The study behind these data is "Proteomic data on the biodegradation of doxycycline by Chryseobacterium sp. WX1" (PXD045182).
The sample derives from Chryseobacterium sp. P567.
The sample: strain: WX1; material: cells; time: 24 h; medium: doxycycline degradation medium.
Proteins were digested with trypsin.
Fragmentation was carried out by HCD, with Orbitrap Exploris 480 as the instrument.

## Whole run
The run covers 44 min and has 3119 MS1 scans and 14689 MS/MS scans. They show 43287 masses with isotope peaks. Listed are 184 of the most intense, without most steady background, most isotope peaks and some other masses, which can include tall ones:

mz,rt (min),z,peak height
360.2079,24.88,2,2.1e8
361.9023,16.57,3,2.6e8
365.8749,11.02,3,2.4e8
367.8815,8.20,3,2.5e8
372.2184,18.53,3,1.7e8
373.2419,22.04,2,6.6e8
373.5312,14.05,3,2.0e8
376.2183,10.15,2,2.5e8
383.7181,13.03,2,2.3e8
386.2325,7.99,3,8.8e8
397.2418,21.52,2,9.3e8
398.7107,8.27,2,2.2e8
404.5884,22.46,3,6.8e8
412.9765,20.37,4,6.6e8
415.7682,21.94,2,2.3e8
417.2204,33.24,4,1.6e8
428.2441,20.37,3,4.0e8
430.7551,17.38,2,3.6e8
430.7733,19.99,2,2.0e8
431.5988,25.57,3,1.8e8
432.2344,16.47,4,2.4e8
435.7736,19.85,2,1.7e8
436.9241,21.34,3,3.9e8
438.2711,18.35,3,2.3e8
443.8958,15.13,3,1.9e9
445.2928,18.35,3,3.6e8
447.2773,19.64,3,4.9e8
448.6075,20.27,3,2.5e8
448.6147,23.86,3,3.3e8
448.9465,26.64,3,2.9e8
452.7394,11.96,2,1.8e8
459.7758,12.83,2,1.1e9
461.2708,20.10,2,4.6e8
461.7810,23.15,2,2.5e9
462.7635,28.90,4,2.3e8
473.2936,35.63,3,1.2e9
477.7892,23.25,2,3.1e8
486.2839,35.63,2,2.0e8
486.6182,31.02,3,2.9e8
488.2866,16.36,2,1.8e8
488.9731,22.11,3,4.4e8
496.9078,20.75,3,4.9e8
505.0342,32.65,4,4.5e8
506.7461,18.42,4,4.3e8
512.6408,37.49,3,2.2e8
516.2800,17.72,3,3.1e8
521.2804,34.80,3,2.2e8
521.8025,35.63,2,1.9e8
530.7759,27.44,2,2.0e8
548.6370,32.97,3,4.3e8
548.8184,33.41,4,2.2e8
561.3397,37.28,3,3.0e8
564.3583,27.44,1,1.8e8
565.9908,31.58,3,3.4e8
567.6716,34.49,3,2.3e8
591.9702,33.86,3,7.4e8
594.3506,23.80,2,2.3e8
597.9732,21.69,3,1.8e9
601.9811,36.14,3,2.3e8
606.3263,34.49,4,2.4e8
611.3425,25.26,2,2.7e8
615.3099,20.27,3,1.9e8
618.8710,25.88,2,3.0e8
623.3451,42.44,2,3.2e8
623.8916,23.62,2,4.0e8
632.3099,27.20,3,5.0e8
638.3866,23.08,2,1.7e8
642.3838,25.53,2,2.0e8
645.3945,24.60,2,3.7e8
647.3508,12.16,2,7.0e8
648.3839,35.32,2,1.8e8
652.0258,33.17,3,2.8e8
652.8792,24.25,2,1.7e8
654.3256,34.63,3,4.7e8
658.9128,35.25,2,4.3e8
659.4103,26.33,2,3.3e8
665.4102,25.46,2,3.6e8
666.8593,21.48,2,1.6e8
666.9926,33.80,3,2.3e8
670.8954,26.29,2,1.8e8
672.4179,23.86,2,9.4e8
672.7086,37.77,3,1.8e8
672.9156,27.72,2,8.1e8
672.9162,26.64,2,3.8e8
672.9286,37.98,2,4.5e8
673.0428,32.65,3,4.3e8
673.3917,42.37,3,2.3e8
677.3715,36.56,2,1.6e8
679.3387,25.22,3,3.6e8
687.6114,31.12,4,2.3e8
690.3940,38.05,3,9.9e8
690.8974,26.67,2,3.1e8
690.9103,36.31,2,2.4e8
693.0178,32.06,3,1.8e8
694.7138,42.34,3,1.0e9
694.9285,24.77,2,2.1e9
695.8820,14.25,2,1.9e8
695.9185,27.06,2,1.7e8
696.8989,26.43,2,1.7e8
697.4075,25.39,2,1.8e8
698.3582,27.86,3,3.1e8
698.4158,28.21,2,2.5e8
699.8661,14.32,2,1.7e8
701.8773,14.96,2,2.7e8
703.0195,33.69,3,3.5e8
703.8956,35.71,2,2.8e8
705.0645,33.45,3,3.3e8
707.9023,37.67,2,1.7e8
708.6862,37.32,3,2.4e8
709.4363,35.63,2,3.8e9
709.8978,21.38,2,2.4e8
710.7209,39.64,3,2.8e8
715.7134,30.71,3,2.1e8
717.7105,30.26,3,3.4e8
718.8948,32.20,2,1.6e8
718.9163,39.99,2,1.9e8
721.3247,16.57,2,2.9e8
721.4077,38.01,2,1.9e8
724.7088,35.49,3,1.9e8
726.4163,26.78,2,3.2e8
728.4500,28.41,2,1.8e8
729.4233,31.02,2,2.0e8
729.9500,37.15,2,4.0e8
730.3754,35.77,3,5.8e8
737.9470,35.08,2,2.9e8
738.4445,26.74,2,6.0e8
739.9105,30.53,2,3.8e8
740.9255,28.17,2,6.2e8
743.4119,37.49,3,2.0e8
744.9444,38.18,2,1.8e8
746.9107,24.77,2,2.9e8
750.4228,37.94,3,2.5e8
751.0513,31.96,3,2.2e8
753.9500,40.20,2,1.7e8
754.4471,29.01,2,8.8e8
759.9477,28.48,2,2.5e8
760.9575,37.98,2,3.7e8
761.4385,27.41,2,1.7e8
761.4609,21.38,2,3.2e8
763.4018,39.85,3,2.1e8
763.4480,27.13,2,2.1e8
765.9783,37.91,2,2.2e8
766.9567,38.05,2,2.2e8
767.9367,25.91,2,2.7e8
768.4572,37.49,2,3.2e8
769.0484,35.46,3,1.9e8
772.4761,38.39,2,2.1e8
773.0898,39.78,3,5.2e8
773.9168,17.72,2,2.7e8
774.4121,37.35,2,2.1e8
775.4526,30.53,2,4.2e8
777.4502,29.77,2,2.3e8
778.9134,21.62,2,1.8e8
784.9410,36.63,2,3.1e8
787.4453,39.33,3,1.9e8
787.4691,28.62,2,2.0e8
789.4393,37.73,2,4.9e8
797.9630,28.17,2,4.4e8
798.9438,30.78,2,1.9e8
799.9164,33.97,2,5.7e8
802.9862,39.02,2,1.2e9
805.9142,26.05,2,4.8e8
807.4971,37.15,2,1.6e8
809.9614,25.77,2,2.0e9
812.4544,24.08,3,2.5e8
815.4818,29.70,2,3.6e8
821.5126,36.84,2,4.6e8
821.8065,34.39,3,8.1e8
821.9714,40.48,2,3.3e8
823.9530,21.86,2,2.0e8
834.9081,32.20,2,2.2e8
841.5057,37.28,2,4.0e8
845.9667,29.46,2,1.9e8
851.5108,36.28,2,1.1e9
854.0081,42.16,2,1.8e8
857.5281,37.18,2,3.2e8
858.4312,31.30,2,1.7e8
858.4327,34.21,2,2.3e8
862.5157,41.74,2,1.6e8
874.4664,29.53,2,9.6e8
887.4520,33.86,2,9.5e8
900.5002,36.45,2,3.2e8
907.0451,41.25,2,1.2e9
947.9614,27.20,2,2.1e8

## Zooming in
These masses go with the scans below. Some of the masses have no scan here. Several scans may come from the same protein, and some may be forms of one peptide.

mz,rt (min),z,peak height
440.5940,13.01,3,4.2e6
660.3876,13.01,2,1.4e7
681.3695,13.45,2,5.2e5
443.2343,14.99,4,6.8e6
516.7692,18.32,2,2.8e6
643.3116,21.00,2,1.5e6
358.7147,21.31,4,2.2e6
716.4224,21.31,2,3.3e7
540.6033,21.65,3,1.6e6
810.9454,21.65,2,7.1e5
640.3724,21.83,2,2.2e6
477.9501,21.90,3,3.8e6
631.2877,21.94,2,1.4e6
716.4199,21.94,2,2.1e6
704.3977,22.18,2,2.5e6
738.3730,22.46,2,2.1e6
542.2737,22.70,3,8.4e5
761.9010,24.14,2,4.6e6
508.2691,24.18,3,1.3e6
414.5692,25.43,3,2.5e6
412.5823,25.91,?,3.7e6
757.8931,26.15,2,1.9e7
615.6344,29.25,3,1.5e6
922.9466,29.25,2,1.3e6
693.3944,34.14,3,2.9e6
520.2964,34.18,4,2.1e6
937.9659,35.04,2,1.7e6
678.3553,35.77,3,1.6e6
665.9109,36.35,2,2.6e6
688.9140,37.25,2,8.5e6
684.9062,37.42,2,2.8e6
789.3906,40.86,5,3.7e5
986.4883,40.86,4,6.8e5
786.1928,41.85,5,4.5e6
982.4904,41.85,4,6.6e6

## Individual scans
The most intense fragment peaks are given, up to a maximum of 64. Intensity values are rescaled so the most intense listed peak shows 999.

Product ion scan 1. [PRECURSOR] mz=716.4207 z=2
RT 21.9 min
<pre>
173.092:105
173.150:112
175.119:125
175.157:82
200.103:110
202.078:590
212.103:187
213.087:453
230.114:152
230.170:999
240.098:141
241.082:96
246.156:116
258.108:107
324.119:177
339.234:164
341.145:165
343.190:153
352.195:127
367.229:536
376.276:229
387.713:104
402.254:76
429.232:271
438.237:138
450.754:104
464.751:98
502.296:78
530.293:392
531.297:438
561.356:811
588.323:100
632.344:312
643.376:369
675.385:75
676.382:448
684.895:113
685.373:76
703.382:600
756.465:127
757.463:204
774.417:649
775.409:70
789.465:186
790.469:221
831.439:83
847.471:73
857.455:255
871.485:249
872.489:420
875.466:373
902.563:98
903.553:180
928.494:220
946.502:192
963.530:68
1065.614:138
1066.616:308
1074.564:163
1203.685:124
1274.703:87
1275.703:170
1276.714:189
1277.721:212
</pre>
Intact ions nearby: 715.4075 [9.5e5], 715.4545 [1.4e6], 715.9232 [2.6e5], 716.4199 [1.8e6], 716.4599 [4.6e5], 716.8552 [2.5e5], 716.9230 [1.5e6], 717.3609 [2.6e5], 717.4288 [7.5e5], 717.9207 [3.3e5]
Candidate: [+229.1629]-HYIIN[+0.9840]GQK[+229.1629]
Confidence: 99%
From: Acyl-CoA dehydrogenase (EG352_02210, A0A5R9PM26, Chryseobacterium indologenes)
Matched peaks: 230.170 = cleaved tag | 339.234 = a1 | 367.229 = b1 | 376.276 = y1 | 502.296 = a2 | 530.293 = b2 | 561.356 = y3 | 643.376 = b3 | 676.382 = y4 | 756.465 = b4 | 789.465 = y5 | 871.485 = b5 | 1065.614 = y7

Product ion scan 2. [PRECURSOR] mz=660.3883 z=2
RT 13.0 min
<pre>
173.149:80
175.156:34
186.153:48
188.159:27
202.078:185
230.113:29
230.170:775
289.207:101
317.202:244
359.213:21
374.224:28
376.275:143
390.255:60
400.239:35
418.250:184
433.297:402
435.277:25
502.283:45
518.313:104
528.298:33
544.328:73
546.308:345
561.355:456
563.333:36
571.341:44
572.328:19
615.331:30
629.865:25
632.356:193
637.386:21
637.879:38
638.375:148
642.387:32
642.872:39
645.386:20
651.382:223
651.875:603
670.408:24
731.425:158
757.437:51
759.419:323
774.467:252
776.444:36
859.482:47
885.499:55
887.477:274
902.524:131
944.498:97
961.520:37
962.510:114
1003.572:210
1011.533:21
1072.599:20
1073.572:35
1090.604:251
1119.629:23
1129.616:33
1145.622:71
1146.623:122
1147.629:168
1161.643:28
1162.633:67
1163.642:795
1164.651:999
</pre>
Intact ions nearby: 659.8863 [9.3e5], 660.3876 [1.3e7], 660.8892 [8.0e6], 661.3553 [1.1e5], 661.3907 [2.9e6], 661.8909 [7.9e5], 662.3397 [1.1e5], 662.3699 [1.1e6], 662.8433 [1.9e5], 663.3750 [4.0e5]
Candidate: [+229.1629]-STQNVQGK[+229.1629]
Confidence: 90%
From: SDR family oxidoreductase (EU348_16450, A0A411DQN7, Chryseobacterium indologenes)
Matched peaks: 230.113 = int(TQ) | 230.170 = cleaved tag | 289.207 = a1 | 317.202 = b1 | 376.275 = y1 | 390.255 = a2 | 400.239 = b2-H2O | 418.250 = b2 | 433.297 = y2 | 518.313 = a3 | 528.298 = b3-H2O | 544.328 = y3-NH3 | 546.308 = b3 | 561.355 = y3 | 651.382 = prec-H2O++ | 651.875 = prec-NH3++ | 731.425 = a5 | 757.437 = y5-NH3 | 759.419 = b5 | 774.467 = y5 | 859.482 = a6 | 885.499 = y6-NH3 | 887.477 = b6 | 902.524 = y6 | 944.498 = b7 | 1003.572 = y7

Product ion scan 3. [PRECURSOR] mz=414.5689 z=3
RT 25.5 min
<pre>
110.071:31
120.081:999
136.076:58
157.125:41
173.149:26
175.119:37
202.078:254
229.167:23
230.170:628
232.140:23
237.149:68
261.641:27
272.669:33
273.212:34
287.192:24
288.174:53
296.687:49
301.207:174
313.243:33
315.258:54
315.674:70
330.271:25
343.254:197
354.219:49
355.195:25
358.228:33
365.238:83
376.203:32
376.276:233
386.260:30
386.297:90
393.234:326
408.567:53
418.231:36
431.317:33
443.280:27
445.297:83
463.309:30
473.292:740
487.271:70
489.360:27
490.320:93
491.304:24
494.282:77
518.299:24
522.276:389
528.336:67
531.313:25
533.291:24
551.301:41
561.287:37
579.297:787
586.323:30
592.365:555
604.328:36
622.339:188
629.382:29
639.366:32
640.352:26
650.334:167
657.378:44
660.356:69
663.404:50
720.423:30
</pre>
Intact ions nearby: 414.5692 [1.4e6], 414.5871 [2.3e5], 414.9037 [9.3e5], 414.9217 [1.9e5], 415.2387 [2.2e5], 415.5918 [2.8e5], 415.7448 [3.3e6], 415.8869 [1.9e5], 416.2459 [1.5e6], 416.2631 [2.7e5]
Candidate: [+229.1629]-YEGAFS[-18.0106]K[+229.1629]
Confidence: 85%
From: Outer membrane protein beta-barrel domain-containing protein (EU348_13410, A0A411DP24, Chryseobacterium indologenes)
Matched peaks: 120.081 = immonium F | 136.076 = immonium Y | 230.170 = cleaved tag | 288.174 = y3-NH3++ | 296.687 = y3++ | 365.238 = a1 | 376.276 = y1 | 393.234 = b1 | 408.567 = prec-H2O+++ | 445.297 = y2 | 494.282 = a2 | 522.276 = b2 | 551.301 = a3 | 561.287 = b3-H2O | 579.297 = b3 | 592.365 = y3 | 622.339 = a4 | 650.334 = b4 | 663.404 = y4 | 720.423 = y5

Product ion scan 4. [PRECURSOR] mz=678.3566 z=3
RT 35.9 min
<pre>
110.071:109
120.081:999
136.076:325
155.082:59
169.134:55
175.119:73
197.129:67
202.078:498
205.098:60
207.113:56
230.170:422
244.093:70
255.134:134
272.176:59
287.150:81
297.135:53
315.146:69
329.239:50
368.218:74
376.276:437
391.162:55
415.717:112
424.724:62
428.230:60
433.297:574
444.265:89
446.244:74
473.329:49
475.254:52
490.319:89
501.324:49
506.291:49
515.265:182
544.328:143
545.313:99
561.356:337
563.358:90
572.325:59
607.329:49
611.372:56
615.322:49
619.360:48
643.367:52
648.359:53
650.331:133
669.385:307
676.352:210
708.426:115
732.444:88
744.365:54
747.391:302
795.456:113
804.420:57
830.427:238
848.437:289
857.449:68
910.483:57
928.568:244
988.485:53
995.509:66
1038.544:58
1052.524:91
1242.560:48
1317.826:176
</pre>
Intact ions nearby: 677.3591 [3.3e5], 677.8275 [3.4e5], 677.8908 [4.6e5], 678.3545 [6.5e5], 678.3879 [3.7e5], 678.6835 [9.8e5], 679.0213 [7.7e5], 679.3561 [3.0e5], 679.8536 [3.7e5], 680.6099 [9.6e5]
Candidate: [+229.1629]-VDTMATFGADSFQGK[+229.1629]
Confidence: 90%
From: Spore maturation protein (AOB46_14595, A0A0N0ZW59, Chryseobacterium indologenes)
Matched peaks: 120.081 = immonium F | 205.098 = int(FG) | 230.170 = cleaved tag | 244.093 = int(GAD) | 329.239 = b1 | 376.276 = y1 | 391.162 = int(FGAD) | 433.297 = y2 | 444.265 = b2 | 544.328 = y3-NH3 | 545.313 = b3 | 561.356 = y3 | 648.359 = a4 | 676.352 = b4 | 708.426 = y4 | 747.391 = b5 | 795.456 = y5 | 830.427 = b6-H2O | 848.437 = b6 | 910.483 = y6 | 995.509 = b7 | 1038.544 = y8 | 1052.524 = b8

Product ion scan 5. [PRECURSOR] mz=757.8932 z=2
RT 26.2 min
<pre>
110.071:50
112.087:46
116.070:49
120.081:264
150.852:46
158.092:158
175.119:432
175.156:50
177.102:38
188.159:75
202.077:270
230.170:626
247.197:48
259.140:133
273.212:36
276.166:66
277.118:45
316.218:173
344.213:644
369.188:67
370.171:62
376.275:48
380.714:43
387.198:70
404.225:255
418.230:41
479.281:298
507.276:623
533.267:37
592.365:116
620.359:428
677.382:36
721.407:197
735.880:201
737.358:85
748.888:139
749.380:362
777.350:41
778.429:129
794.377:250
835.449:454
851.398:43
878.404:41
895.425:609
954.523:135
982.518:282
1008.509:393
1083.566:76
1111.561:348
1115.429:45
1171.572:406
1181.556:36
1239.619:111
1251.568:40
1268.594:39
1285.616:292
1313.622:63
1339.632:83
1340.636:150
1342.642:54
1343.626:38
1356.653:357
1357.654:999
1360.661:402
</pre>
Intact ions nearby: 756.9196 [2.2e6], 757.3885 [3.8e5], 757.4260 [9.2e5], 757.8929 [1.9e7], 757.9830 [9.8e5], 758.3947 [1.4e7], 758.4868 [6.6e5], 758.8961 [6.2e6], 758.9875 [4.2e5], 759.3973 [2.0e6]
Candidate: [+229.1629]-NYITGGFEQTR
Confidence: 99%
From: Carboxypeptidase regulatory-like domain-containing protein (EU348_17620, A0A411DRC8, Chryseobacterium indologenes)
Matched peaks: 112.087 = immonium R-NH3 | 120.081 = immonium F | 158.092 = y1-NH3 | 175.119 = y1 | 230.170 = cleaved tag | 259.140 = y2-NH3 | 276.166 = y2 | 277.118 = int(FE) | 316.218 = a1 | 344.213 = b1 | 387.198 = y3-NH3 | 404.225 = y3 | 479.281 = a2 | 507.276 = b2 | 533.267 = y4 | 592.365 = a3 | 620.359 = b3 | 721.407 = b4 | 737.358 = y6 | 748.888 = prec-H2O++ | 749.380 = prec-NH3++ | 777.350 = y7-NH3 | 778.429 = b5 | 794.377 = y7 | 835.449 = b6 | 878.404 = y8-NH3 | 895.425 = y8 | 954.523 = a7 | 982.518 = b7 | 1008.509 = y9 | 1083.566 = a8 | 1111.561 = b8 | 1171.572 = y10 | 1239.619 = b9

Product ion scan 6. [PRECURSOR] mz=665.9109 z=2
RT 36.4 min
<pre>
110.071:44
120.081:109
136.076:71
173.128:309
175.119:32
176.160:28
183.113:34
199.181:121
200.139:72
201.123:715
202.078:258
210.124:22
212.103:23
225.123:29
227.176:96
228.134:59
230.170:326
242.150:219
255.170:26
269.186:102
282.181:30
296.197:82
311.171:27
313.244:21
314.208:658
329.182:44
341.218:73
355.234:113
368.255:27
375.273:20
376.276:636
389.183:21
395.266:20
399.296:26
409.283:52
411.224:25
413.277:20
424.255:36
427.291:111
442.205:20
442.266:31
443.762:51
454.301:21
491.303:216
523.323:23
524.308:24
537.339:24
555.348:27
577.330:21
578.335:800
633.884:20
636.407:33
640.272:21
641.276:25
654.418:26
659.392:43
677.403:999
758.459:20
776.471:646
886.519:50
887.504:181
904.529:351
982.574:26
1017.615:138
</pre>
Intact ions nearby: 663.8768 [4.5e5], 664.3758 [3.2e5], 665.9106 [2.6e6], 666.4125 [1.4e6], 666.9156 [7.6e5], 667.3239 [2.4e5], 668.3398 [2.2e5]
Candidate: SLLLQVVSDK[+229.1629]
Confidence: 99%
From: SDR family NAD(P)-dependent oxidoreductase (EU348_06880, A0A411DKQ0, Chryseobacterium indologenes)
Matched peaks: 173.128 = a2 | 183.113 = b2-H2O | 199.181 = int(LL-CO) | 200.139 = int(QV-CO) | 201.123 = b2 | 227.176 = int(LL) | 228.134 = int(QV) | 230.170 = cleaved tag | 242.150 = int(LQ) | 296.197 = b3-H2O | 314.208 = b3 | 341.218 = int(LQV) | 355.234 = int(LLQ) | 376.276 = y1 | 399.296 = a4 | 409.283 = b4-H2O | 427.291 = b4 | 443.762 = y6-H2O++ | 454.301 = int(LLQV) | 491.303 = y2 | 537.339 = b5-H2O | 555.348 = b5 | 578.335 = y3 | 636.407 = b6-H2O | 654.418 = b6 | 659.392 = y4-H2O | 677.403 = y4 | 758.459 = y5-H2O | 776.471 = y5 | 886.519 = y6-H2O | 887.504 = y6-NH3 | 904.529 = y6 | 1017.615 = y7

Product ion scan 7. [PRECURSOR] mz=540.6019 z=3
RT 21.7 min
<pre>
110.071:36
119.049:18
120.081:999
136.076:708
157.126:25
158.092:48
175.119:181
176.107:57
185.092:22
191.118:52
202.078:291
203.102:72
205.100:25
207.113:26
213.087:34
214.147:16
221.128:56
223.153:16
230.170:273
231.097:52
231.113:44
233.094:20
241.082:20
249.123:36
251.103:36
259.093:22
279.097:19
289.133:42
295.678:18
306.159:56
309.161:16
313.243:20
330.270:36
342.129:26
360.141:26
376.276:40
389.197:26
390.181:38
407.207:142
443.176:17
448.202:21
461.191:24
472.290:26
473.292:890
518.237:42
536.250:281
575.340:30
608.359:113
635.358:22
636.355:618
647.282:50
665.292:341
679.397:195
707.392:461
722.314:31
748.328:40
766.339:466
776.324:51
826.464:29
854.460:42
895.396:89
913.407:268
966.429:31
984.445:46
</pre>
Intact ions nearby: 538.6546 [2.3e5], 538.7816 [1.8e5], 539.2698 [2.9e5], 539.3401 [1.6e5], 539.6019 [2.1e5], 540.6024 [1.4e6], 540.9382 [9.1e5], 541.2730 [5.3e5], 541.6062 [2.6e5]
Candidate: K[+229.1629]DYAFTEETMR
Confidence: 98%
From: Acyl-CoA dehydrogenase (EG352_02210, A0A5R9PM26, Chryseobacterium indologenes)
Matched peaks: 120.081 = immonium F | 136.076 = immonium Y | 158.092 = y1-NH3 | 175.119 = y1 | 203.102 = int(TE-CO) | 205.100 = int(TM-CO) | 213.087 = int(TE-H2O) | 221.128 = int(FT-CO) | 230.170 = cleaved tag | 231.097 = int(TE) | 231.113 = int(FT-H2O) | 233.094 = int(TM) | 241.082 = int(EE-H2O) | 249.123 = int(FT) | 251.103 = int(DY-CO) | 259.093 = int(EE) | 279.097 = int(DY) | 289.133 = y2-NH3 | 306.159 = y2 | 330.270 = a1 | 342.129 = int(TEE-H2O) | 360.141 = int(TEE) | 389.197 = y3-H2O | 390.181 = y3-NH3 | 407.207 = y3 | 448.202 = y7-H2O++ | 473.292 = b2 | 518.237 = y4-H2O | 536.250 = y4 | 608.359 = a3 | 636.355 = b3 | 647.282 = y5-H2O | 665.292 = y5 | 679.397 = a4 | 707.392 = b4 | 748.328 = y6-H2O | 766.339 = y6 | 826.464 = a5 | 854.460 = b5 | 895.396 = y7-H2O | 913.407 = y7 | 966.429 = y8-H2O | 984.445 = y8

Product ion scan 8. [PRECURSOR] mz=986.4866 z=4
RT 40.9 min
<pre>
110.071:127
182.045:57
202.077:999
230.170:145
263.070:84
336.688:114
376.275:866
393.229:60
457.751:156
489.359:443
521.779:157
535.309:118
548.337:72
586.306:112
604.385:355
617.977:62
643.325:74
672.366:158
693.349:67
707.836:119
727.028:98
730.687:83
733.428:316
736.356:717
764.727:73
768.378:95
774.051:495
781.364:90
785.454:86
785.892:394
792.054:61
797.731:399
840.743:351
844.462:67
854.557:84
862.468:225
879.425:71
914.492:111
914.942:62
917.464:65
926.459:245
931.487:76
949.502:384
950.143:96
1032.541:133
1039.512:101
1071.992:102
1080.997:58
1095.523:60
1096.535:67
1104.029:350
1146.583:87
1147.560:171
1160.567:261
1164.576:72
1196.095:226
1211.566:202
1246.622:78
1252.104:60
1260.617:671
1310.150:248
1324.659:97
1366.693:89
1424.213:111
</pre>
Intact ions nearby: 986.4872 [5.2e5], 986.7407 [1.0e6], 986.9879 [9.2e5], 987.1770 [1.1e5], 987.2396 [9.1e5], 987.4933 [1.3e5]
Candidate: [+229.1629]-AYAHLEQENERPPSPEELAEVLDM[+15.9949]SEEDIK[+229.1629]
Confidence: 99%
From: RpoD (rpoD, Q5ICN6, Chryseobacterium indologenes)
Matched peaks: 110.071 = immonium H | 230.170 = cleaved tag | 263.070 = int(DM[+15.9949]) | 336.688 = b4++ | 376.275 = y1 | 393.229 = b5++ | 457.751 = b6++ | 489.359 = y2 | 521.779 = b7++ | 535.309 = b3 | 586.306 = b8++ | 604.385 = y3 | 617.977 = b14+++ | 643.325 = b9++ | 672.366 = b4 | 693.349 = b16+++ | 707.836 = b10++ | 733.428 = y4 | 736.356 = b17+++ | 768.378 = y11-NH3++ | 774.051 = b18+++ | 785.454 = b5 | 785.892 = b11++ | 797.731 = b19+++ | 840.743 = b20+++ | 844.462 = y5-H2O | 862.468 = y5 | 914.492 = b6 | 917.464 = b14-H2O++ | 926.459 = b14++ | 931.487 = y6-H2O | 949.502 = y6 | 1032.541 = y7-CH4SO | 1039.512 = b16++ | 1095.523 = b17-NH3++ | 1096.535 = y7 | 1104.029 = b17++ | 1147.560 = y8-CH4SO | 1160.567 = b18++ | 1196.095 = b19++ | 1211.566 = y8 | 1252.104 = b20-NH3++ | 1260.617 = b20++ | 1310.150 = b21++ | 1324.659 = y9 | 1366.693 = b22++ | 1424.213 = b23++

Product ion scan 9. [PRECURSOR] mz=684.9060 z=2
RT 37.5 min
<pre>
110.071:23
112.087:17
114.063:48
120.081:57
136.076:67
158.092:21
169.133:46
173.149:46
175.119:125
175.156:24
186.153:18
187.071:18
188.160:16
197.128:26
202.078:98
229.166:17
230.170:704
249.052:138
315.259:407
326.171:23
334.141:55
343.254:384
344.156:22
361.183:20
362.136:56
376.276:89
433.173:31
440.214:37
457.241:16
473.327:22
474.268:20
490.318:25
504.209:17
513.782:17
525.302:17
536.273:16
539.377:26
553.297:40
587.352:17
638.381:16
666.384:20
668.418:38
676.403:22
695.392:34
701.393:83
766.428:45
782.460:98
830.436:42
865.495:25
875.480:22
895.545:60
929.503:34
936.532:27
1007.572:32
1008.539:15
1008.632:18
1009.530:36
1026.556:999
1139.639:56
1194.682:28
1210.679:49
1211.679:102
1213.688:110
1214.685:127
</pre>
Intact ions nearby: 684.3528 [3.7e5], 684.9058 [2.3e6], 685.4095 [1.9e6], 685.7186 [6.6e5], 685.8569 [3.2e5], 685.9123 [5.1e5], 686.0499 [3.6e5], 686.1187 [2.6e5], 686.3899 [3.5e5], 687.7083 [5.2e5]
Candidate: [+229.1629]-IPVENLLGER
Confidence: 99%
From: Acyl-CoA dehydrogenase (EG352_02210, A0A5R9PM26, Chryseobacterium indologenes)
Matched peaks: 112.087 = immonium R-NH3 | 158.092 = y1-NH3 | 169.133 = int(PV-CO) | 175.119 = y1 | 187.071 = int(GE) | 197.128 = int(PV) | 230.170 = cleaved tag | 315.259 = a1 | 326.171 = int(PVE) | 343.254 = b1 | 344.156 = y3-NH3 | 361.183 = y3 | 440.214 = int(PVEN) | 457.241 = y4-NH3 | 474.268 = y4 | 513.782 = y9++ | 539.377 = b3 | 553.297 = int(PVENL) | 587.352 = y5 | 666.384 = int(PVENLL) | 668.418 = b4 | 701.393 = y6 | 782.460 = b5 | 830.436 = y7 | 895.545 = b6 | 929.503 = y8 | 1008.539 = y9-H2O | 1008.632 = b7 | 1009.530 = y9-NH3 | 1026.556 = y9 | 1194.682 = b9

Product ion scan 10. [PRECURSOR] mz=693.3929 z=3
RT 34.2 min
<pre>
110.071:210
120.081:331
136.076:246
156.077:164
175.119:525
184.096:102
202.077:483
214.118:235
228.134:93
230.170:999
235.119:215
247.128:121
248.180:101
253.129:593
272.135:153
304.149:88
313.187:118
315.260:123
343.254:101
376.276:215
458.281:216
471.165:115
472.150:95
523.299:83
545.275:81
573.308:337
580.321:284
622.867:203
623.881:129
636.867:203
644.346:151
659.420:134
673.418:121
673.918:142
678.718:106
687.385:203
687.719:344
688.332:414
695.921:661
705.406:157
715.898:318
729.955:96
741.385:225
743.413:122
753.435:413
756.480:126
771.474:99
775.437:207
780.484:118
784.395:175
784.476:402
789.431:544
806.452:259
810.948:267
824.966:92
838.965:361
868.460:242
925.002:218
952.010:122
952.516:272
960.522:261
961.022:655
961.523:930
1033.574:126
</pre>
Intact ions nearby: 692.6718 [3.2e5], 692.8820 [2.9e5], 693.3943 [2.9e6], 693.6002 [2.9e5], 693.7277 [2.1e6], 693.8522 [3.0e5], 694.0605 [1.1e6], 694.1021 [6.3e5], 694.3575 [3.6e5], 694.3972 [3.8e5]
Candidate: [+229.1629]-IDDDK[+229.1629]NITGFVINR
Confidence: 99%
From: Acyl-CoA dehydrogenase (EG352_02210, A0A5R9PM26, Chryseobacterium indologenes)
Matched peaks: 120.081 = immonium F | 175.119 = y1 | 228.134 = int(NI) | 230.170 = cleaved tag | 272.135 = y2-NH3 | 315.260 = a1 | 343.254 = b1 | 458.281 = b2 | 523.299 = b5++ | 573.308 = b3 | 580.321 = b6++ | 636.867 = b7++ | 687.385 = b8++ | 687.719 = prec-NH3+++ | 688.332 = b4 | 695.921 = y10++ | 705.406 = y6 | 715.898 = b9++ | 753.435 = y11++ | 789.431 = b10++ | 806.452 = y7 | 810.948 = y12++ | 838.965 = b11++ | 868.460 = y13++ | 1033.574 = y9

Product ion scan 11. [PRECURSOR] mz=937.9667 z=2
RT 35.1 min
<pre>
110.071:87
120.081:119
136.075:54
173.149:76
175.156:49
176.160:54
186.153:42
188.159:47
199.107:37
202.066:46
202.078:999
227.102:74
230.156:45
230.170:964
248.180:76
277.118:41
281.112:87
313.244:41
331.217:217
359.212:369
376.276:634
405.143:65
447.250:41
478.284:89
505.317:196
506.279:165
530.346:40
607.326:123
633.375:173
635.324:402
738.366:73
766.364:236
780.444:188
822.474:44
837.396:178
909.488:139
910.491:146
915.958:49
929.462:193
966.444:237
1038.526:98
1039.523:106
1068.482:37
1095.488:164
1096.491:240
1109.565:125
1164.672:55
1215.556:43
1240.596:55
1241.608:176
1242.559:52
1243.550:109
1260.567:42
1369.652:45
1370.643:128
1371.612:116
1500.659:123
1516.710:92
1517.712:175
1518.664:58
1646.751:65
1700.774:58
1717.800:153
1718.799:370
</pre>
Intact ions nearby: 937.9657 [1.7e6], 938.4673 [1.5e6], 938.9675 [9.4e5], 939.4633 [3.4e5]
Candidate: [+229.1629]-EFEMAEEFQEK[+229.1629]
Confidence: 99%
From: YdhG-like domain-containing protein (EU348_08120, A0A411DLA0, Chryseobacterium indologenes)
Matched peaks: 120.081 = immonium F | 230.170 = cleaved tag | 277.118 = int(FE) | 331.217 = a1 | 359.212 = b1 | 376.276 = y1 | 478.284 = a2 | 505.317 = y2 | 506.279 = b2 | 607.326 = a3 | 633.375 = y3 | 635.324 = b3 | 738.366 = a4 | 766.364 = b4 | 780.444 = y4 | 837.396 = b5 | 909.488 = y5 | 910.491 = y5 M+1 | 929.462 = prec-NH3++ | 966.444 = b6 | 1038.526 = y6 | 1039.523 = y6 M+1 | 1095.488 = b7 | 1109.565 = y7 | 1240.596 = y8 | 1242.559 = b8 | 1369.652 = y9 | 1516.710 = y10

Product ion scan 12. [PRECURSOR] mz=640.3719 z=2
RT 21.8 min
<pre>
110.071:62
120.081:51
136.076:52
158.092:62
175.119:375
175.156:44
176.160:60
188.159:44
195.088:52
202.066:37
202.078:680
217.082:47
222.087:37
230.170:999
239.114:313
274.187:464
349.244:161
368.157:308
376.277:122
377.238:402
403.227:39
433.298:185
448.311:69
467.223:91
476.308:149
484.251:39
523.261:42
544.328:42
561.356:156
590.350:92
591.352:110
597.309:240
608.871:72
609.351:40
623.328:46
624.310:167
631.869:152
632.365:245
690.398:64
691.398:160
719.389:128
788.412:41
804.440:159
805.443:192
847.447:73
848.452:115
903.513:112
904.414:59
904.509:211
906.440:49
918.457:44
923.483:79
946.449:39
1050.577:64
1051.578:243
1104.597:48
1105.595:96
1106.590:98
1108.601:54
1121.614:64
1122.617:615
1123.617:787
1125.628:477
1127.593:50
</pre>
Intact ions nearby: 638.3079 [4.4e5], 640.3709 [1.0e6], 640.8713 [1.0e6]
Candidate: [+229.1629]-FVNEQGK[+229.1629]
Confidence: 99%
From: Small ribosomal subunit protein bS18 (rpsR, A0A1Z3W0Y0, Chryseobacterium indologenes)
Matched peaks: 120.081 = immonium F | 230.170 = cleaved tag | 349.244 = a1 | 376.277 = y1 | 377.238 = b1 | 433.298 = y2 | 448.311 = a2 | 476.308 = b2 | 544.328 = y3-NH3 | 561.356 = y3 | 590.350 = b3 | 690.398 = y4 | 691.398 = a4 | 719.389 = b4 | 804.440 = y5 | 847.447 = b5 | 903.513 = y6

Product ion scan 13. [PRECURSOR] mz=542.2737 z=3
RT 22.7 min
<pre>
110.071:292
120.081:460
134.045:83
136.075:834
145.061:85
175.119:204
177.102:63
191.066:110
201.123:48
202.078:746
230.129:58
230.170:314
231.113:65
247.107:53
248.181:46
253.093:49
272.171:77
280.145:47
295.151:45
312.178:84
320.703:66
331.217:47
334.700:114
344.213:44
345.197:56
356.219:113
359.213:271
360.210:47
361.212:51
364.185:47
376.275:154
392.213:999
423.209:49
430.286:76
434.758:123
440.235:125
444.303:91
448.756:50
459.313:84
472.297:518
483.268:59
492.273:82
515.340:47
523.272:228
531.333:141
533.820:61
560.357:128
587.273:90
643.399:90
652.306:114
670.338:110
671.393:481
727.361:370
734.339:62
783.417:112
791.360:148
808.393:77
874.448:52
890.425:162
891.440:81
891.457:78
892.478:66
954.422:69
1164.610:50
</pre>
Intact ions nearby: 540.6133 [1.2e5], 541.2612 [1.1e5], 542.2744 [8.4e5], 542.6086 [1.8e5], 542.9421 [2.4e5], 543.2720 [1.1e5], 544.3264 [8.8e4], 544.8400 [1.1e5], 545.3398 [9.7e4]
Candidate: [+229.1629]-EIAQYGFM[+15.9949]QHR
Confidence: 99%
From: HTH luxR-type domain-containing protein (EU348_01135, A0A411DHK5, Chryseobacterium indologenes)
Matched peaks: 110.071 = immonium H | 120.081 = immonium F | 136.075 = immonium Y | 175.119 = y1 | 230.170 = cleaved tag | 295.151 = y2-NH3 | 312.178 = y2 | 331.217 = a1 | 359.213 = b1 | 423.209 = y3-NH3 | 440.235 = y3 | 444.303 = a2 | 472.297 = b2 | 515.340 = a3 | 523.272 = y4-CH4SO | 587.273 = y4 | 643.399 = a4 | 670.338 = y5-CH4SO | 671.393 = b4 | 727.361 = y6-CH4SO | 734.339 = y5 | 791.360 = y6 | 874.448 = b6-NH3 | 890.425 = y7-CH4SO | 954.422 = y7

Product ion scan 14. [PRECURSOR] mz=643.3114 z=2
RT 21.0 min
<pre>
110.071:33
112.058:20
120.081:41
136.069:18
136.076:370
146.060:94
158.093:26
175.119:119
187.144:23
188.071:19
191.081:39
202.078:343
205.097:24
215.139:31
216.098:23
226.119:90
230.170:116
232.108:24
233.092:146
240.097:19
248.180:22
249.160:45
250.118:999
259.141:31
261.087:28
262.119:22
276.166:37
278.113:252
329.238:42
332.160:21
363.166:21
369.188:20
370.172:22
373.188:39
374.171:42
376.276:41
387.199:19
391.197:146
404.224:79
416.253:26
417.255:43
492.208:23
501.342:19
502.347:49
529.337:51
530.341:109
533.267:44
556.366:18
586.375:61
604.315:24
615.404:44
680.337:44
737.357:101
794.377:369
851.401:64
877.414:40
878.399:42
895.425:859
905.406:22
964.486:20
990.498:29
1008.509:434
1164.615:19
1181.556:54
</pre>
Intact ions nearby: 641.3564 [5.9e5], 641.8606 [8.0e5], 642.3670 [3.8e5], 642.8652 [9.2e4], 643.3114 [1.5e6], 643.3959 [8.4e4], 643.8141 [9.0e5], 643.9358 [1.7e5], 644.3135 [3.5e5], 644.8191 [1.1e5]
Against scan 5, this peptide measures about 229.16 Da lighter. Recurring here: scan 5's y1, y2, y3, y4, y6, y7, y8 and y9. Moved by the same mass: that scan's b2 to 278.113, b3 to 391.197.
Candidate: NYITGGFEQTR
Confidence: 99%
From: Carboxypeptidase regulatory-like domain-containing protein (EU348_17620, A0A411DRC8, Chryseobacterium indologenes)
Matched peaks: 120.081 = immonium F | 136.076 = immonium Y | 158.093 = y1-NH3 | 175.119 = y1 | 187.144 = int(IT-CO) | 205.097 = int(GF) | 215.139 = int(IT) | 216.098 = int(TGG) | 250.118 = a2 | 259.141 = y2-NH3 | 261.087 = b2-NH3 | 262.119 = int(GGF) | 276.166 = y2 | 278.113 = b2 | 332.160 = y5-NH3++ | 363.166 = int(TGGF) | 373.188 = b3-H2O | 374.171 = b3-NH3 | 387.199 = y3-NH3 | 391.197 = b3 | 404.224 = y3 | 533.267 = y4 | 680.337 = y5 | 737.357 = y6 | 794.377 = y7 | 877.414 = y8-H2O | 878.399 = y8-NH3 | 895.425 = y8 | 990.498 = y9-H2O | 1008.509 = y9

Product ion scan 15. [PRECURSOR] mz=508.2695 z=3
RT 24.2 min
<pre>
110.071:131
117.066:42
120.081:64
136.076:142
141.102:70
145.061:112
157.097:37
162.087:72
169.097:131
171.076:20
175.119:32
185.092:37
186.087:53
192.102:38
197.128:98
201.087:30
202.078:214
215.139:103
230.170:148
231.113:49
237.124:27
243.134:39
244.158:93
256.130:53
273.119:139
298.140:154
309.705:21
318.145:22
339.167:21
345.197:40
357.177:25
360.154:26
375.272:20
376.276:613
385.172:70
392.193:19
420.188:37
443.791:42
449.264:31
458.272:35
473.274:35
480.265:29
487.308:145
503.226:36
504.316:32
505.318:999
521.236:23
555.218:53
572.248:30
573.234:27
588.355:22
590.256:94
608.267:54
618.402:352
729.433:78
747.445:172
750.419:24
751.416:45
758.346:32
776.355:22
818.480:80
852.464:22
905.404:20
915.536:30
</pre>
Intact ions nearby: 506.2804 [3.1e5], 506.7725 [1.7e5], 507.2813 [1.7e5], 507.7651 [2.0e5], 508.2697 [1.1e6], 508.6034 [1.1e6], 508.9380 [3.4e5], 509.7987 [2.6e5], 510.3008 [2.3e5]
Candidate: SGQFTSPAEIEK[+229.1629]
Confidence: 99%
From: SDR family NAD(P)-dependent oxidoreductase (EU348_06880, A0A411DKQ0, Chryseobacterium indologenes)
Matched peaks: 117.066 = a2 | 120.081 = immonium F | 141.102 = int(PA-CO) | 145.061 = b2 | 157.097 = int(SP-CO) | 169.097 = int(PA) | 185.092 = int(SP) | 186.087 = int(GQ) | 201.087 = int(AE) | 215.139 = int(EI-CO) | 230.170 = cleaved tag | 243.134 = int(EI) | 244.158 = y2-H2O++ | 256.130 = int(SPA) | 273.119 = b3 | 298.140 = int(PAE) | 309.705 = y3++ | 357.177 = int(TSPA) | 376.276 = y1 | 385.172 = int(SPAE) | 392.193 = a4 | 420.188 = b4 | 449.264 = y6-H2O++ | 458.272 = y6++ | 487.308 = y2-H2O | 503.226 = b5-H2O | 505.318 = y2 | 521.236 = b5 | 590.256 = b6-H2O | 608.267 = b6 | 618.402 = y3 | 729.433 = y4-H2O | 747.445 = y4 | 758.346 = b8-H2O | 776.355 = b8 | 818.480 = y5 | 905.404 = b9 | 915.536 = y6

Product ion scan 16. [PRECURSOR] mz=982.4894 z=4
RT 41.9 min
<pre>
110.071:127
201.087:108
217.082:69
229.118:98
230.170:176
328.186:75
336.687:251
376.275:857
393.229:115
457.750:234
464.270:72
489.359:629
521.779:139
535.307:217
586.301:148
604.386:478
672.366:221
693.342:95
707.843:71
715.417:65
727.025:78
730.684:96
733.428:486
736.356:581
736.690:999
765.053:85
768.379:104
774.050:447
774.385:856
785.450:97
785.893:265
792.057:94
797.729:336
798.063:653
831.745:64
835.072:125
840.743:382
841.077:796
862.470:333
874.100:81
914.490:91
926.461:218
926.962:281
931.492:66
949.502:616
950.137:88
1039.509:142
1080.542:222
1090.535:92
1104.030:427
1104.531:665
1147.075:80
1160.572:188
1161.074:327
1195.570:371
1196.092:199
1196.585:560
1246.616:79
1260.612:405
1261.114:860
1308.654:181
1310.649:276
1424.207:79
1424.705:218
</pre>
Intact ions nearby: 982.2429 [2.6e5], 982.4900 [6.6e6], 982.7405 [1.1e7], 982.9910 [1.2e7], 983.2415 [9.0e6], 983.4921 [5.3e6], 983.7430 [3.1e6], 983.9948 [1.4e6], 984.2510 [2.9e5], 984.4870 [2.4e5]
Relative to scan 8, this peptide measures about 15.99 Da lighter. Recurring here: scan 8's b20+++, b23++, y1, y2, y3, y4, y5 and y6. Moved by the same mass: that scan's y7 to 1080.542, y8 to 1195.570, y9 to 1308.654.
Candidate: [+229.1629]-AYAHLEQENERPPSPEELAEVLDMSEEDIK[+229.1629]
Confidence: 99%
From: RpoD (rpoD, Q5ICN6, Chryseobacterium indologenes)
Matched peaks: 110.071 = immonium H | 201.087 = int(AE) | 217.082 = int(SE) | 229.118 = int(EV) | 230.170 = cleaved tag | 328.186 = int(VLD) | 336.687 = b4++ | 376.275 = y1 | 393.229 = b5++ | 457.750 = b6++ | 464.270 = b2 | 489.359 = y2 | 521.779 = b7++ | 535.307 = b3 | 586.301 = b8++ | 604.386 = y3 | 672.366 = b4 | 693.342 = b16+++ | 707.843 = b10++ | 715.417 = y4-H2O | 733.428 = y4 | 736.356 = b17+++ | 736.690 = b17+++ M+1 | 774.050 = b18+++ | 774.385 = b18+++ M+1 | 785.450 = b5 | 785.893 = b11++ | 797.729 = b19+++ | 798.063 = b19+++ M+1 | 840.743 = b20+++ | 841.077 = b20+++ M+1 | 862.470 = y5 | 914.490 = b6 | 926.461 = b14++ | 926.962 = b14++ M+1 | 931.492 = y6-H2O | 949.502 = y6 | 1039.509 = b16++ | 1080.542 = y7 | 1104.030 = b17++ | 1104.531 = b17++ M+1 | 1160.572 = b18++ | 1161.074 = b18++ M+1 | 1195.570 = y8 | 1196.092 = b19++ | 1260.612 = b20++ | 1261.114 = b20++ M+1 | 1308.654 = y9 | 1424.207 = b23++ | 1424.705 = b23++ M+1

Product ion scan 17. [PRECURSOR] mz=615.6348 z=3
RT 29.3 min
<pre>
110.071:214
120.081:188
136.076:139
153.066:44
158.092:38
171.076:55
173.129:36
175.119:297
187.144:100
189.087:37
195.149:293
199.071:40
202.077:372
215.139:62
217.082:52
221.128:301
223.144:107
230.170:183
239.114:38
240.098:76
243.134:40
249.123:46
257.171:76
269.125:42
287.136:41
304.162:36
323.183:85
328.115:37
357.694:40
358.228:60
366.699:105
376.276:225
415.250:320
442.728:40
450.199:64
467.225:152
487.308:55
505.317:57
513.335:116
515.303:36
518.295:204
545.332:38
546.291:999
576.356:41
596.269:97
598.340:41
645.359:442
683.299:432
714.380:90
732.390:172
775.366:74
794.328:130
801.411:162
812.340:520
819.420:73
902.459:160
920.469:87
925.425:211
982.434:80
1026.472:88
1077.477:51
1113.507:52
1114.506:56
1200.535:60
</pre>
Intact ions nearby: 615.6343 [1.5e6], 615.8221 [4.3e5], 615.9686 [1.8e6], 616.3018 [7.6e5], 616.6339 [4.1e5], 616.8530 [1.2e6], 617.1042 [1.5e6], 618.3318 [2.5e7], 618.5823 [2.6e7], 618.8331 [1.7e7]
Candidate: [+229.1629]-GAGMVSSTLESEYER
Confidence: 99%
From: SDR family NAD(P)-dependent oxidoreductase (EU348_06880, A0A411DKQ0, Chryseobacterium indologenes)
Matched peaks: 136.076 = immonium Y | 158.092 = y1-NH3 | 171.076 = int(ST-H2O) | 175.119 = y1 | 187.144 = int(TL-CO) | 189.087 = int(ST) | 199.071 = int(ES-H2O) | 215.139 = int(TL) | 217.082 = int(ES) | 230.170 = cleaved tag | 243.134 = int(LE) | 287.136 = y2-NH3 | 304.162 = y2 | 358.228 = b2 | 415.250 = b3 | 450.199 = y3-NH3 | 467.225 = y3 | 518.295 = a4 | 546.291 = b4 | 596.269 = y4 | 645.359 = b5 | 683.299 = y5 | 714.380 = b6-H2O | 732.390 = b6 | 794.328 = y6-H2O | 801.411 = b7-H2O | 812.340 = y6 | 819.420 = b7 | 902.459 = b8-H2O | 920.469 = b8 | 925.425 = y7 | 1026.472 = y8 | 1113.507 = y9 | 1114.506 = y9 M+1 | 1200.535 = y10

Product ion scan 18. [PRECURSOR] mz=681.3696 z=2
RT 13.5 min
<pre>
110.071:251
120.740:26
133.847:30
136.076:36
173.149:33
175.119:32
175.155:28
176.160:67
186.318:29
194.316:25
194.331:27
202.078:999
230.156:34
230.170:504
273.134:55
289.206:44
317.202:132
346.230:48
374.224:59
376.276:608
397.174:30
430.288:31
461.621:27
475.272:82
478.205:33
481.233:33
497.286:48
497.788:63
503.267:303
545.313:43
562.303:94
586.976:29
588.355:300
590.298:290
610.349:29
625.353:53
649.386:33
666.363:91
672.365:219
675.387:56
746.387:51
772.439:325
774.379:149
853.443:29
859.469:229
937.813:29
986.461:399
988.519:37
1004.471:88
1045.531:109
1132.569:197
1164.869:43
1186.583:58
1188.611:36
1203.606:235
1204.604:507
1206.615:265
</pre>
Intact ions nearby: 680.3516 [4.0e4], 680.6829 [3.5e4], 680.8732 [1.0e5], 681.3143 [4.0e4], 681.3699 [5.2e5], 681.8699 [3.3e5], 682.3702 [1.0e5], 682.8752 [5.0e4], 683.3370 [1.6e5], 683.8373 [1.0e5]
Candidate: [+229.1629]-SGESPSPDK[+229.1629]
Confidence: 99%
From: RpoD (rpoD, Q5ICN6, Chryseobacterium indologenes)
Matched peaks: 230.170 = cleaved tag | 289.206 = a1 | 317.202 = b1 | 346.230 = a2 | 374.224 = b2 | 376.276 = y1 | 397.174 = int(PSPD) | 475.272 = a3 | 503.267 = b3 | 562.303 = a4 | 588.355 = y3 | 590.298 = b4 | 672.365 = prec-H2O++ | 675.387 = y4 | 746.387 = a6 | 772.439 = y5 | 774.379 = b6 | 859.469 = y6 | 986.461 = b8 | 988.519 = y7 | 1045.531 = y8

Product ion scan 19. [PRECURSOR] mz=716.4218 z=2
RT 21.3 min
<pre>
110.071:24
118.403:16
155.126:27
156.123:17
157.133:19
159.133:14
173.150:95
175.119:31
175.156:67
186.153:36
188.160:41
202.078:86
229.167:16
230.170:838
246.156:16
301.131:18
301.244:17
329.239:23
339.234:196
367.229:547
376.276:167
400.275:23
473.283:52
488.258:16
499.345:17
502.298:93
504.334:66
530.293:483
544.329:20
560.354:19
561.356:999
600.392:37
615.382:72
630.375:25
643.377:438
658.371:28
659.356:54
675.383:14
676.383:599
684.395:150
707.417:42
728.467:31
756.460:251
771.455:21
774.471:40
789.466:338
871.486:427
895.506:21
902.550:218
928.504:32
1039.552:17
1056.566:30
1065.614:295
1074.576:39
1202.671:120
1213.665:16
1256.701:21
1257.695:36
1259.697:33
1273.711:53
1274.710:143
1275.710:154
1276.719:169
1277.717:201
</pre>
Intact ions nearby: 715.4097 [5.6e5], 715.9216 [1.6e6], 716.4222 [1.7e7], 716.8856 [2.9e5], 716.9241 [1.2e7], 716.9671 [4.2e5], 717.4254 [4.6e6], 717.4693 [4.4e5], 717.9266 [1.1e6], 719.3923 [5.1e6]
The same precursor as scan 1. The peaks in common include scan 1's b3, b4, b5, y1, y3, y4, y5 and y7.
Candidate: [+229.1629]-HYIIN[+0.9840]GQK[+229.1629]
Confidence: 99%
From: Acyl-CoA dehydrogenase (EG352_02210, A0A5R9PM26, Chryseobacterium indologenes)
Matched peaks: 110.071 = immonium H | 230.170 = cleaved tag | 339.234 = a1 | 367.229 = b1 | 376.276 = y1 | 502.298 = a2 | 504.334 = y2 | 530.293 = b2 | 544.329 = y3-NH3 | 561.356 = y3 | 615.382 = a3 | 643.377 = b3 | 658.371 = y4-H2O | 659.356 = y4-NH3 | 676.383 = y4 | 707.417 = prec-H2O++ | 728.467 = a4 | 756.460 = b4 | 789.466 = y5 | 871.486 = b5 | 902.550 = y6 | 928.504 = b6 | 1056.566 = b7 | 1065.614 = y7

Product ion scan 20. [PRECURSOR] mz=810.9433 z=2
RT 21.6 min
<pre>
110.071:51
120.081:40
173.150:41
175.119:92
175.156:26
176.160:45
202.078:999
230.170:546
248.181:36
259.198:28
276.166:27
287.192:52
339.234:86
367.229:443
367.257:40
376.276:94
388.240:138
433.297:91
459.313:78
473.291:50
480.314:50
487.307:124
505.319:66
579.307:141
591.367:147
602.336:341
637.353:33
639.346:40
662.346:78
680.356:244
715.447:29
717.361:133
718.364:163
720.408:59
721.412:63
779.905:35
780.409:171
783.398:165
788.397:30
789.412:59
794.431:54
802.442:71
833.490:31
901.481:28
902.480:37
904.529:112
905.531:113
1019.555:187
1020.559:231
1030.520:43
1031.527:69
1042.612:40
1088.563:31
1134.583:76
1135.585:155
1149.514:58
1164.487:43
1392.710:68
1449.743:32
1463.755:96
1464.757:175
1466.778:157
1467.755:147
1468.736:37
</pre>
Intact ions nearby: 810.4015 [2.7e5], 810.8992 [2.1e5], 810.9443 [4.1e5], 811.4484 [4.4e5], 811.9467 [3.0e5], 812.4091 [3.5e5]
Candidate: [+229.1629]-GTVN[+0.9840]DAIEGTGK[+229.1629]
Confidence: 99%
From: Outer membrane protein beta-barrel domain-containing protein (EU348_13410, A0A411DP24, Chryseobacterium indologenes)
Matched peaks: 230.170 = cleaved tag | 259.198 = a1 | 287.192 = b1 | 376.276 = y1 | 388.240 = b2 | 433.297 = y2 | 459.313 = a3 | 487.307 = b3 | 591.367 = y4 | 602.336 = b4 | 717.361 = b5 | 720.408 = y5 | 788.397 = b6 | 833.490 = y6 | 901.481 = b7 | 904.529 = y7 | 905.531 = y7 M+1 | 1019.555 = y8 | 1020.559 = y8 M+1 | 1030.520 = b8 | 1134.583 = y9

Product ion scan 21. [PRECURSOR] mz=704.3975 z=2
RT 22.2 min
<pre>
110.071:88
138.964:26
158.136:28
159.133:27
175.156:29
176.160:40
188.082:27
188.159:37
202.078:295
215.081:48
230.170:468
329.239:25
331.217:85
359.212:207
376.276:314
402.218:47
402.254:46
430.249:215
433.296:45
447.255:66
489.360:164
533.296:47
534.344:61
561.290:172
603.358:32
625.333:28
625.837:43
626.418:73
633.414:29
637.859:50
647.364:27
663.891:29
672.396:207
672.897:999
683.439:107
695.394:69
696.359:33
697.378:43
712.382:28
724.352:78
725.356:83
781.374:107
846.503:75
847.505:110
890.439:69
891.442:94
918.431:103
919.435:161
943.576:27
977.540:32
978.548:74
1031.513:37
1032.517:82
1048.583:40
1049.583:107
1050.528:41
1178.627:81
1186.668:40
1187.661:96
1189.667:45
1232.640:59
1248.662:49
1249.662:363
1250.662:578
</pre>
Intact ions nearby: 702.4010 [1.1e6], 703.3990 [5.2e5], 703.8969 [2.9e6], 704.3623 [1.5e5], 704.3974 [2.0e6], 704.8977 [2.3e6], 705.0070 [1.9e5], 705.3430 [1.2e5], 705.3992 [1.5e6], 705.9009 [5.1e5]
Candidate: [+229.1629]-EAMYGHLK[+229.1629] selected as M+1
Confidence: 99%
From: SDR family NAD(P)-dependent oxidoreductase (EU348_06880, A0A411DKQ0, Chryseobacterium indologenes)
Matched peaks: 110.071 = immonium H | 230.170 = cleaved tag | 331.217 = a1 | 359.212 = b1 | 376.276 = y1 | 402.254 = a2 | 430.249 = b2 | 489.360 = y2 | 533.296 = a3 | 561.290 = b3 | 626.418 = y3 | 683.439 = y4 | 696.359 = a4 | 724.352 = b4 | 725.356 = b4 M+1 | 781.374 = b5 | 846.503 = y5 | 847.505 = y5 M+1 | 890.439 = a6 | 891.442 = a6 M+1 | 918.431 = b6 | 919.435 = b6 M+1 | 977.540 = y6 | 978.548 = y6 M+1 | 1031.513 = b7 | 1032.517 = b7 M+1 | 1048.583 = y7 | 1049.583 = y7 M+1

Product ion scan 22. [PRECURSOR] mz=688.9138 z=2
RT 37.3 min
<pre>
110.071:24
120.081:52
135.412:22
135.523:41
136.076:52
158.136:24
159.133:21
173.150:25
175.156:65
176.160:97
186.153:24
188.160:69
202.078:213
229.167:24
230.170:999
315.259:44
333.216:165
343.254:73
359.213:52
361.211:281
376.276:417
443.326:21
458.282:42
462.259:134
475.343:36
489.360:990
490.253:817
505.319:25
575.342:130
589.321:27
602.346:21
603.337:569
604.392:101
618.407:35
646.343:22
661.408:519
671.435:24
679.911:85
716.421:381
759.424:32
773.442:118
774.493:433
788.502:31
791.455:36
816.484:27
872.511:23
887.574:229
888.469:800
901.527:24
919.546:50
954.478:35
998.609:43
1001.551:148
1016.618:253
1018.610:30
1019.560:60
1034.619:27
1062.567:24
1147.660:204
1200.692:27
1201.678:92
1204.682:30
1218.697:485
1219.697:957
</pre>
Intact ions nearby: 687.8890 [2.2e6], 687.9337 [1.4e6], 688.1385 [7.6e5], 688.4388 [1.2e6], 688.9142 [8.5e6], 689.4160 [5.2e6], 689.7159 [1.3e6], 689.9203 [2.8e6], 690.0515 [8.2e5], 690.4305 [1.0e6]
Candidate: [+229.1629]-MEIIGDLK[+229.1629]
Confidence: 99%
From: SDR family NAD(P)-dependent oxidoreductase (EU348_06880, A0A411DKQ0, Chryseobacterium indologenes)
Matched peaks: 230.170 = cleaved tag | 333.216 = a1 | 361.211 = b1 | 376.276 = y1 | 462.259 = a2 | 489.360 = y2 | 490.253 = b2 | 575.342 = a3 | 603.337 = b3 | 604.392 = y3 | 661.408 = y4 | 679.911 = prec-H2O++ | 716.421 = b4 | 773.442 = b5 | 774.493 = y5 | 887.574 = y6 | 888.469 = b6 | 998.609 = y7-H2O | 1001.551 = b7 | 1016.618 = y7
Likely co-fragmented peptide: [+229.1629]-EVMGLLEK[+229.1629] (2+), giving 458.282 = b2 | 505.319 = y2 | 589.321 = b3 | 646.343 = b4 | 759.424 = b5 | 872.511 = b6 | 919.546 = y6 | 1018.610 = y7

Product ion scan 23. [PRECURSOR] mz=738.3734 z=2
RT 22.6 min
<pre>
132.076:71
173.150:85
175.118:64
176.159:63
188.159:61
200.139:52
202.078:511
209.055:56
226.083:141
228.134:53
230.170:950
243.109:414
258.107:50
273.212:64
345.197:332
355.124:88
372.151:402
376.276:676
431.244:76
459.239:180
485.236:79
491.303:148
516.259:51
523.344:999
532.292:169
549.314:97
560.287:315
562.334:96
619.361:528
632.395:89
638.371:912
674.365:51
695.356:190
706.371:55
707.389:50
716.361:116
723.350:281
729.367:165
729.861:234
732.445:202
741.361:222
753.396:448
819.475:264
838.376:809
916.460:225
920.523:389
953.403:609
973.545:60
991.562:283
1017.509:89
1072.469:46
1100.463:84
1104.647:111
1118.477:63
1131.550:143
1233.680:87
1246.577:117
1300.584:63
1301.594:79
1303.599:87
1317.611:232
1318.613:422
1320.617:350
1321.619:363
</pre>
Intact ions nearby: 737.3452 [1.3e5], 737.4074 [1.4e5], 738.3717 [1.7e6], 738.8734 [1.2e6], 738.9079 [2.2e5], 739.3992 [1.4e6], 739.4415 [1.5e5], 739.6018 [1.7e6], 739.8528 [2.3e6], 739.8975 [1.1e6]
Candidate: [+229.1629]-DNTYN[+0.9840]DFK[+229.1629]
Confidence: 99%
From: Outer membrane protein beta-barrel domain-containing protein (EU348_13410, A0A411DP24, Chryseobacterium indologenes)
Matched peaks: 230.170 = cleaved tag | 345.197 = b1 | 376.276 = y1 | 431.244 = a2 | 459.239 = b2 | 523.344 = y2 | 532.292 = a3 | 560.287 = b3 | 638.371 = y3 | 695.356 = a4 | 723.350 = b4 | 729.367 = prec-H2O++ | 729.861 = prec-NH3++ | 753.396 = y4 | 838.376 = b5 | 916.460 = y5 | 953.403 = b6 | 1017.509 = y6 | 1100.463 = b7 | 1131.550 = y7

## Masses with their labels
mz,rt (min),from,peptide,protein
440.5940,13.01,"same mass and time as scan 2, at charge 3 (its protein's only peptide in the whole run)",[+229.1629]-STQNVQGK[+229.1629],SDR family oxidoreductase (A0A411DQN7) (rests on one peptide)
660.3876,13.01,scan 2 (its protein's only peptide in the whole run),[+229.1629]-STQNVQGK[+229.1629],SDR family oxidoreductase (A0A411DQN7) (rests on one peptide)
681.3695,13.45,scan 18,[+229.1629]-SGESPSPDK[+229.1629],rpoD
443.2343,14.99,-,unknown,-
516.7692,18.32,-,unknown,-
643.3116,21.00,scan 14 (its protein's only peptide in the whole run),NYITGGFEQTR,Carboxypeptidase regulatory-like domain-containing protein (A0A411DRC8) (rests on one peptide)
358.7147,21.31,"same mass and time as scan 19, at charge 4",[+229.1629]-HYIIN[+0.9840]GQK[+229.1629],Acyl-CoA dehydrogenase (A0A5R9PM26)
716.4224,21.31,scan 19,[+229.1629]-HYIIN[+0.9840]GQK[+229.1629],Acyl-CoA dehydrogenase (A0A5R9PM26)
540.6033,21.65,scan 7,K[+229.1629]DYAFTEETMR,Acyl-CoA dehydrogenase (A0A5R9PM26)
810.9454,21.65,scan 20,[+229.1629]-GTVN[+0.9840]DAIEGTGK[+229.1629],Outer membrane protein beta-barrel domain-containing protein (A0A411DP24)
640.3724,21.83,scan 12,[+229.1629]-FVNEQGK[+229.1629],rpsR
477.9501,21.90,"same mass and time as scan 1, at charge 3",[+229.1629]-HYIIN[+0.9840]GQK[+229.1629],Acyl-CoA dehydrogenase (A0A5R9PM26)
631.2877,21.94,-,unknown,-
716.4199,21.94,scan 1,[+229.1629]-HYIIN[+0.9840]GQK[+229.1629],Acyl-CoA dehydrogenase (A0A5R9PM26)
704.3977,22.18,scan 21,[+229.1629]-EAMYGHLK[+229.1629] selected as M+1,SDR family NAD(P)-dependent oxidoreductase (A0A411DKQ0)
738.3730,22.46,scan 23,[+229.1629]-DNTYN[+0.9840]DFK[+229.1629],Outer membrane protein beta-barrel domain-containing protein (A0A411DP24)
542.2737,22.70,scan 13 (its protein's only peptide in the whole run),[+229.1629]-EIAQYGFM[+15.9949]QHR,HTH luxR-type domain-containing protein (A0A411DHK5) (rests on one peptide)
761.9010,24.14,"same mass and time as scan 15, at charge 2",SGQFTSPAEIEK[+229.1629],SDR family NAD(P)-dependent oxidoreductase (A0A411DKQ0)
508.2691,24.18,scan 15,SGQFTSPAEIEK[+229.1629],SDR family NAD(P)-dependent oxidoreductase (A0A411DKQ0)
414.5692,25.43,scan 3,[+229.1629]-YEGAFS[-18.0106]K[+229.1629],Outer membrane protein beta-barrel domain-containing protein (A0A411DP24)
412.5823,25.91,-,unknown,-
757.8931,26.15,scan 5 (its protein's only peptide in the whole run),[+229.1629]-NYITGGFEQTR,Carboxypeptidase regulatory-like domain-containing protein (A0A411DRC8) (rests on one peptide)
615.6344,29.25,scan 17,[+229.1629]-GAGMVSSTLESEYER,SDR family NAD(P)-dependent oxidoreductase (A0A411DKQ0)
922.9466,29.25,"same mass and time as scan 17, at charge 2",[+229.1629]-GAGMVSSTLESEYER,SDR family NAD(P)-dependent oxidoreductase (A0A411DKQ0)
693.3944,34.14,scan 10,[+229.1629]-IDDDK[+229.1629]NITGFVINR,Acyl-CoA dehydrogenase (A0A5R9PM26)
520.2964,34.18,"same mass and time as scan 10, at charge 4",[+229.1629]-IDDDK[+229.1629]NITGFVINR,Acyl-CoA dehydrogenase (A0A5R9PM26)
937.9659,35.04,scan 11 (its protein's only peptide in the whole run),[+229.1629]-EFEMAEEFQEK[+229.1629],YdhG-like domain-containing protein (A0A411DLA0) (rests on one peptide)
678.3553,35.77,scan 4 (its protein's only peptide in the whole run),[+229.1629]-VDTMATFGADSFQGK[+229.1629],Spore maturation protein (A0A0N0ZW59) (rests on one peptide)
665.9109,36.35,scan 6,SLLLQVVSDK[+229.1629],SDR family NAD(P)-dependent oxidoreductase (A0A411DKQ0)
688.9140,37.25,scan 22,[+229.1629]-MEIIGDLK[+229.1629],SDR family NAD(P)-dependent oxidoreductase (A0A411DKQ0)
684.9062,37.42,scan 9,[+229.1629]-IPVENLLGER,Acyl-CoA dehydrogenase (A0A5R9PM26)
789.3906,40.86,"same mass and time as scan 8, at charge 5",[+229.1629]-AYAHLEQENERPPSPEELAEVLDM[+15.9949]SEEDIK[+229.1629],rpoD
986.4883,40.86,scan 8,[+229.1629]-AYAHLEQENERPPSPEELAEVLDM[+15.9949]SEEDIK[+229.1629],rpoD
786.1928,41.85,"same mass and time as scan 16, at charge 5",[+229.1629]-AYAHLEQENERPPSPEELAEVLDMSEEDIK[+229.1629],rpoD
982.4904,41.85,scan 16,[+229.1629]-AYAHLEQENERPPSPEELAEVLDMSEEDIK[+229.1629],rpoD

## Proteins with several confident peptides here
- Scans 1, 7, 9, 10 and 19: 4 peptides of Acyl-CoA dehydrogenase (EG352_02210, A0A5R9PM26, Chryseobacterium indologenes). These scans cover residues 54-64, 170-177, 195-208 and 243-252 of its 591 residues.
- Scans 3, 20 and 23: 3 peptides of Outer membrane protein beta-barrel domain-containing protein (EU348_13410, A0A411DP24, Chryseobacterium indologenes). These scans cover residues 42-53, 131-138 and 166-172 of its 203 residues.
- Scans 6, 15, 17, 21 and 22: 5 peptides of SDR family NAD(P)-dependent oxidoreductase (EU348_06880, A0A411DKQ0, Chryseobacterium indologenes). These scans cover residues 264-271, 1654-1663, 1803-1810, 2131-2142 and 2292-2306 of its 2341 residues.
- Scans 8, 16 and 18: 2 peptides of RpoD (rpoD, Q5ICN6, Chryseobacterium indologenes). These scans cover residues 141-170 and 200-208 of its 288 residues.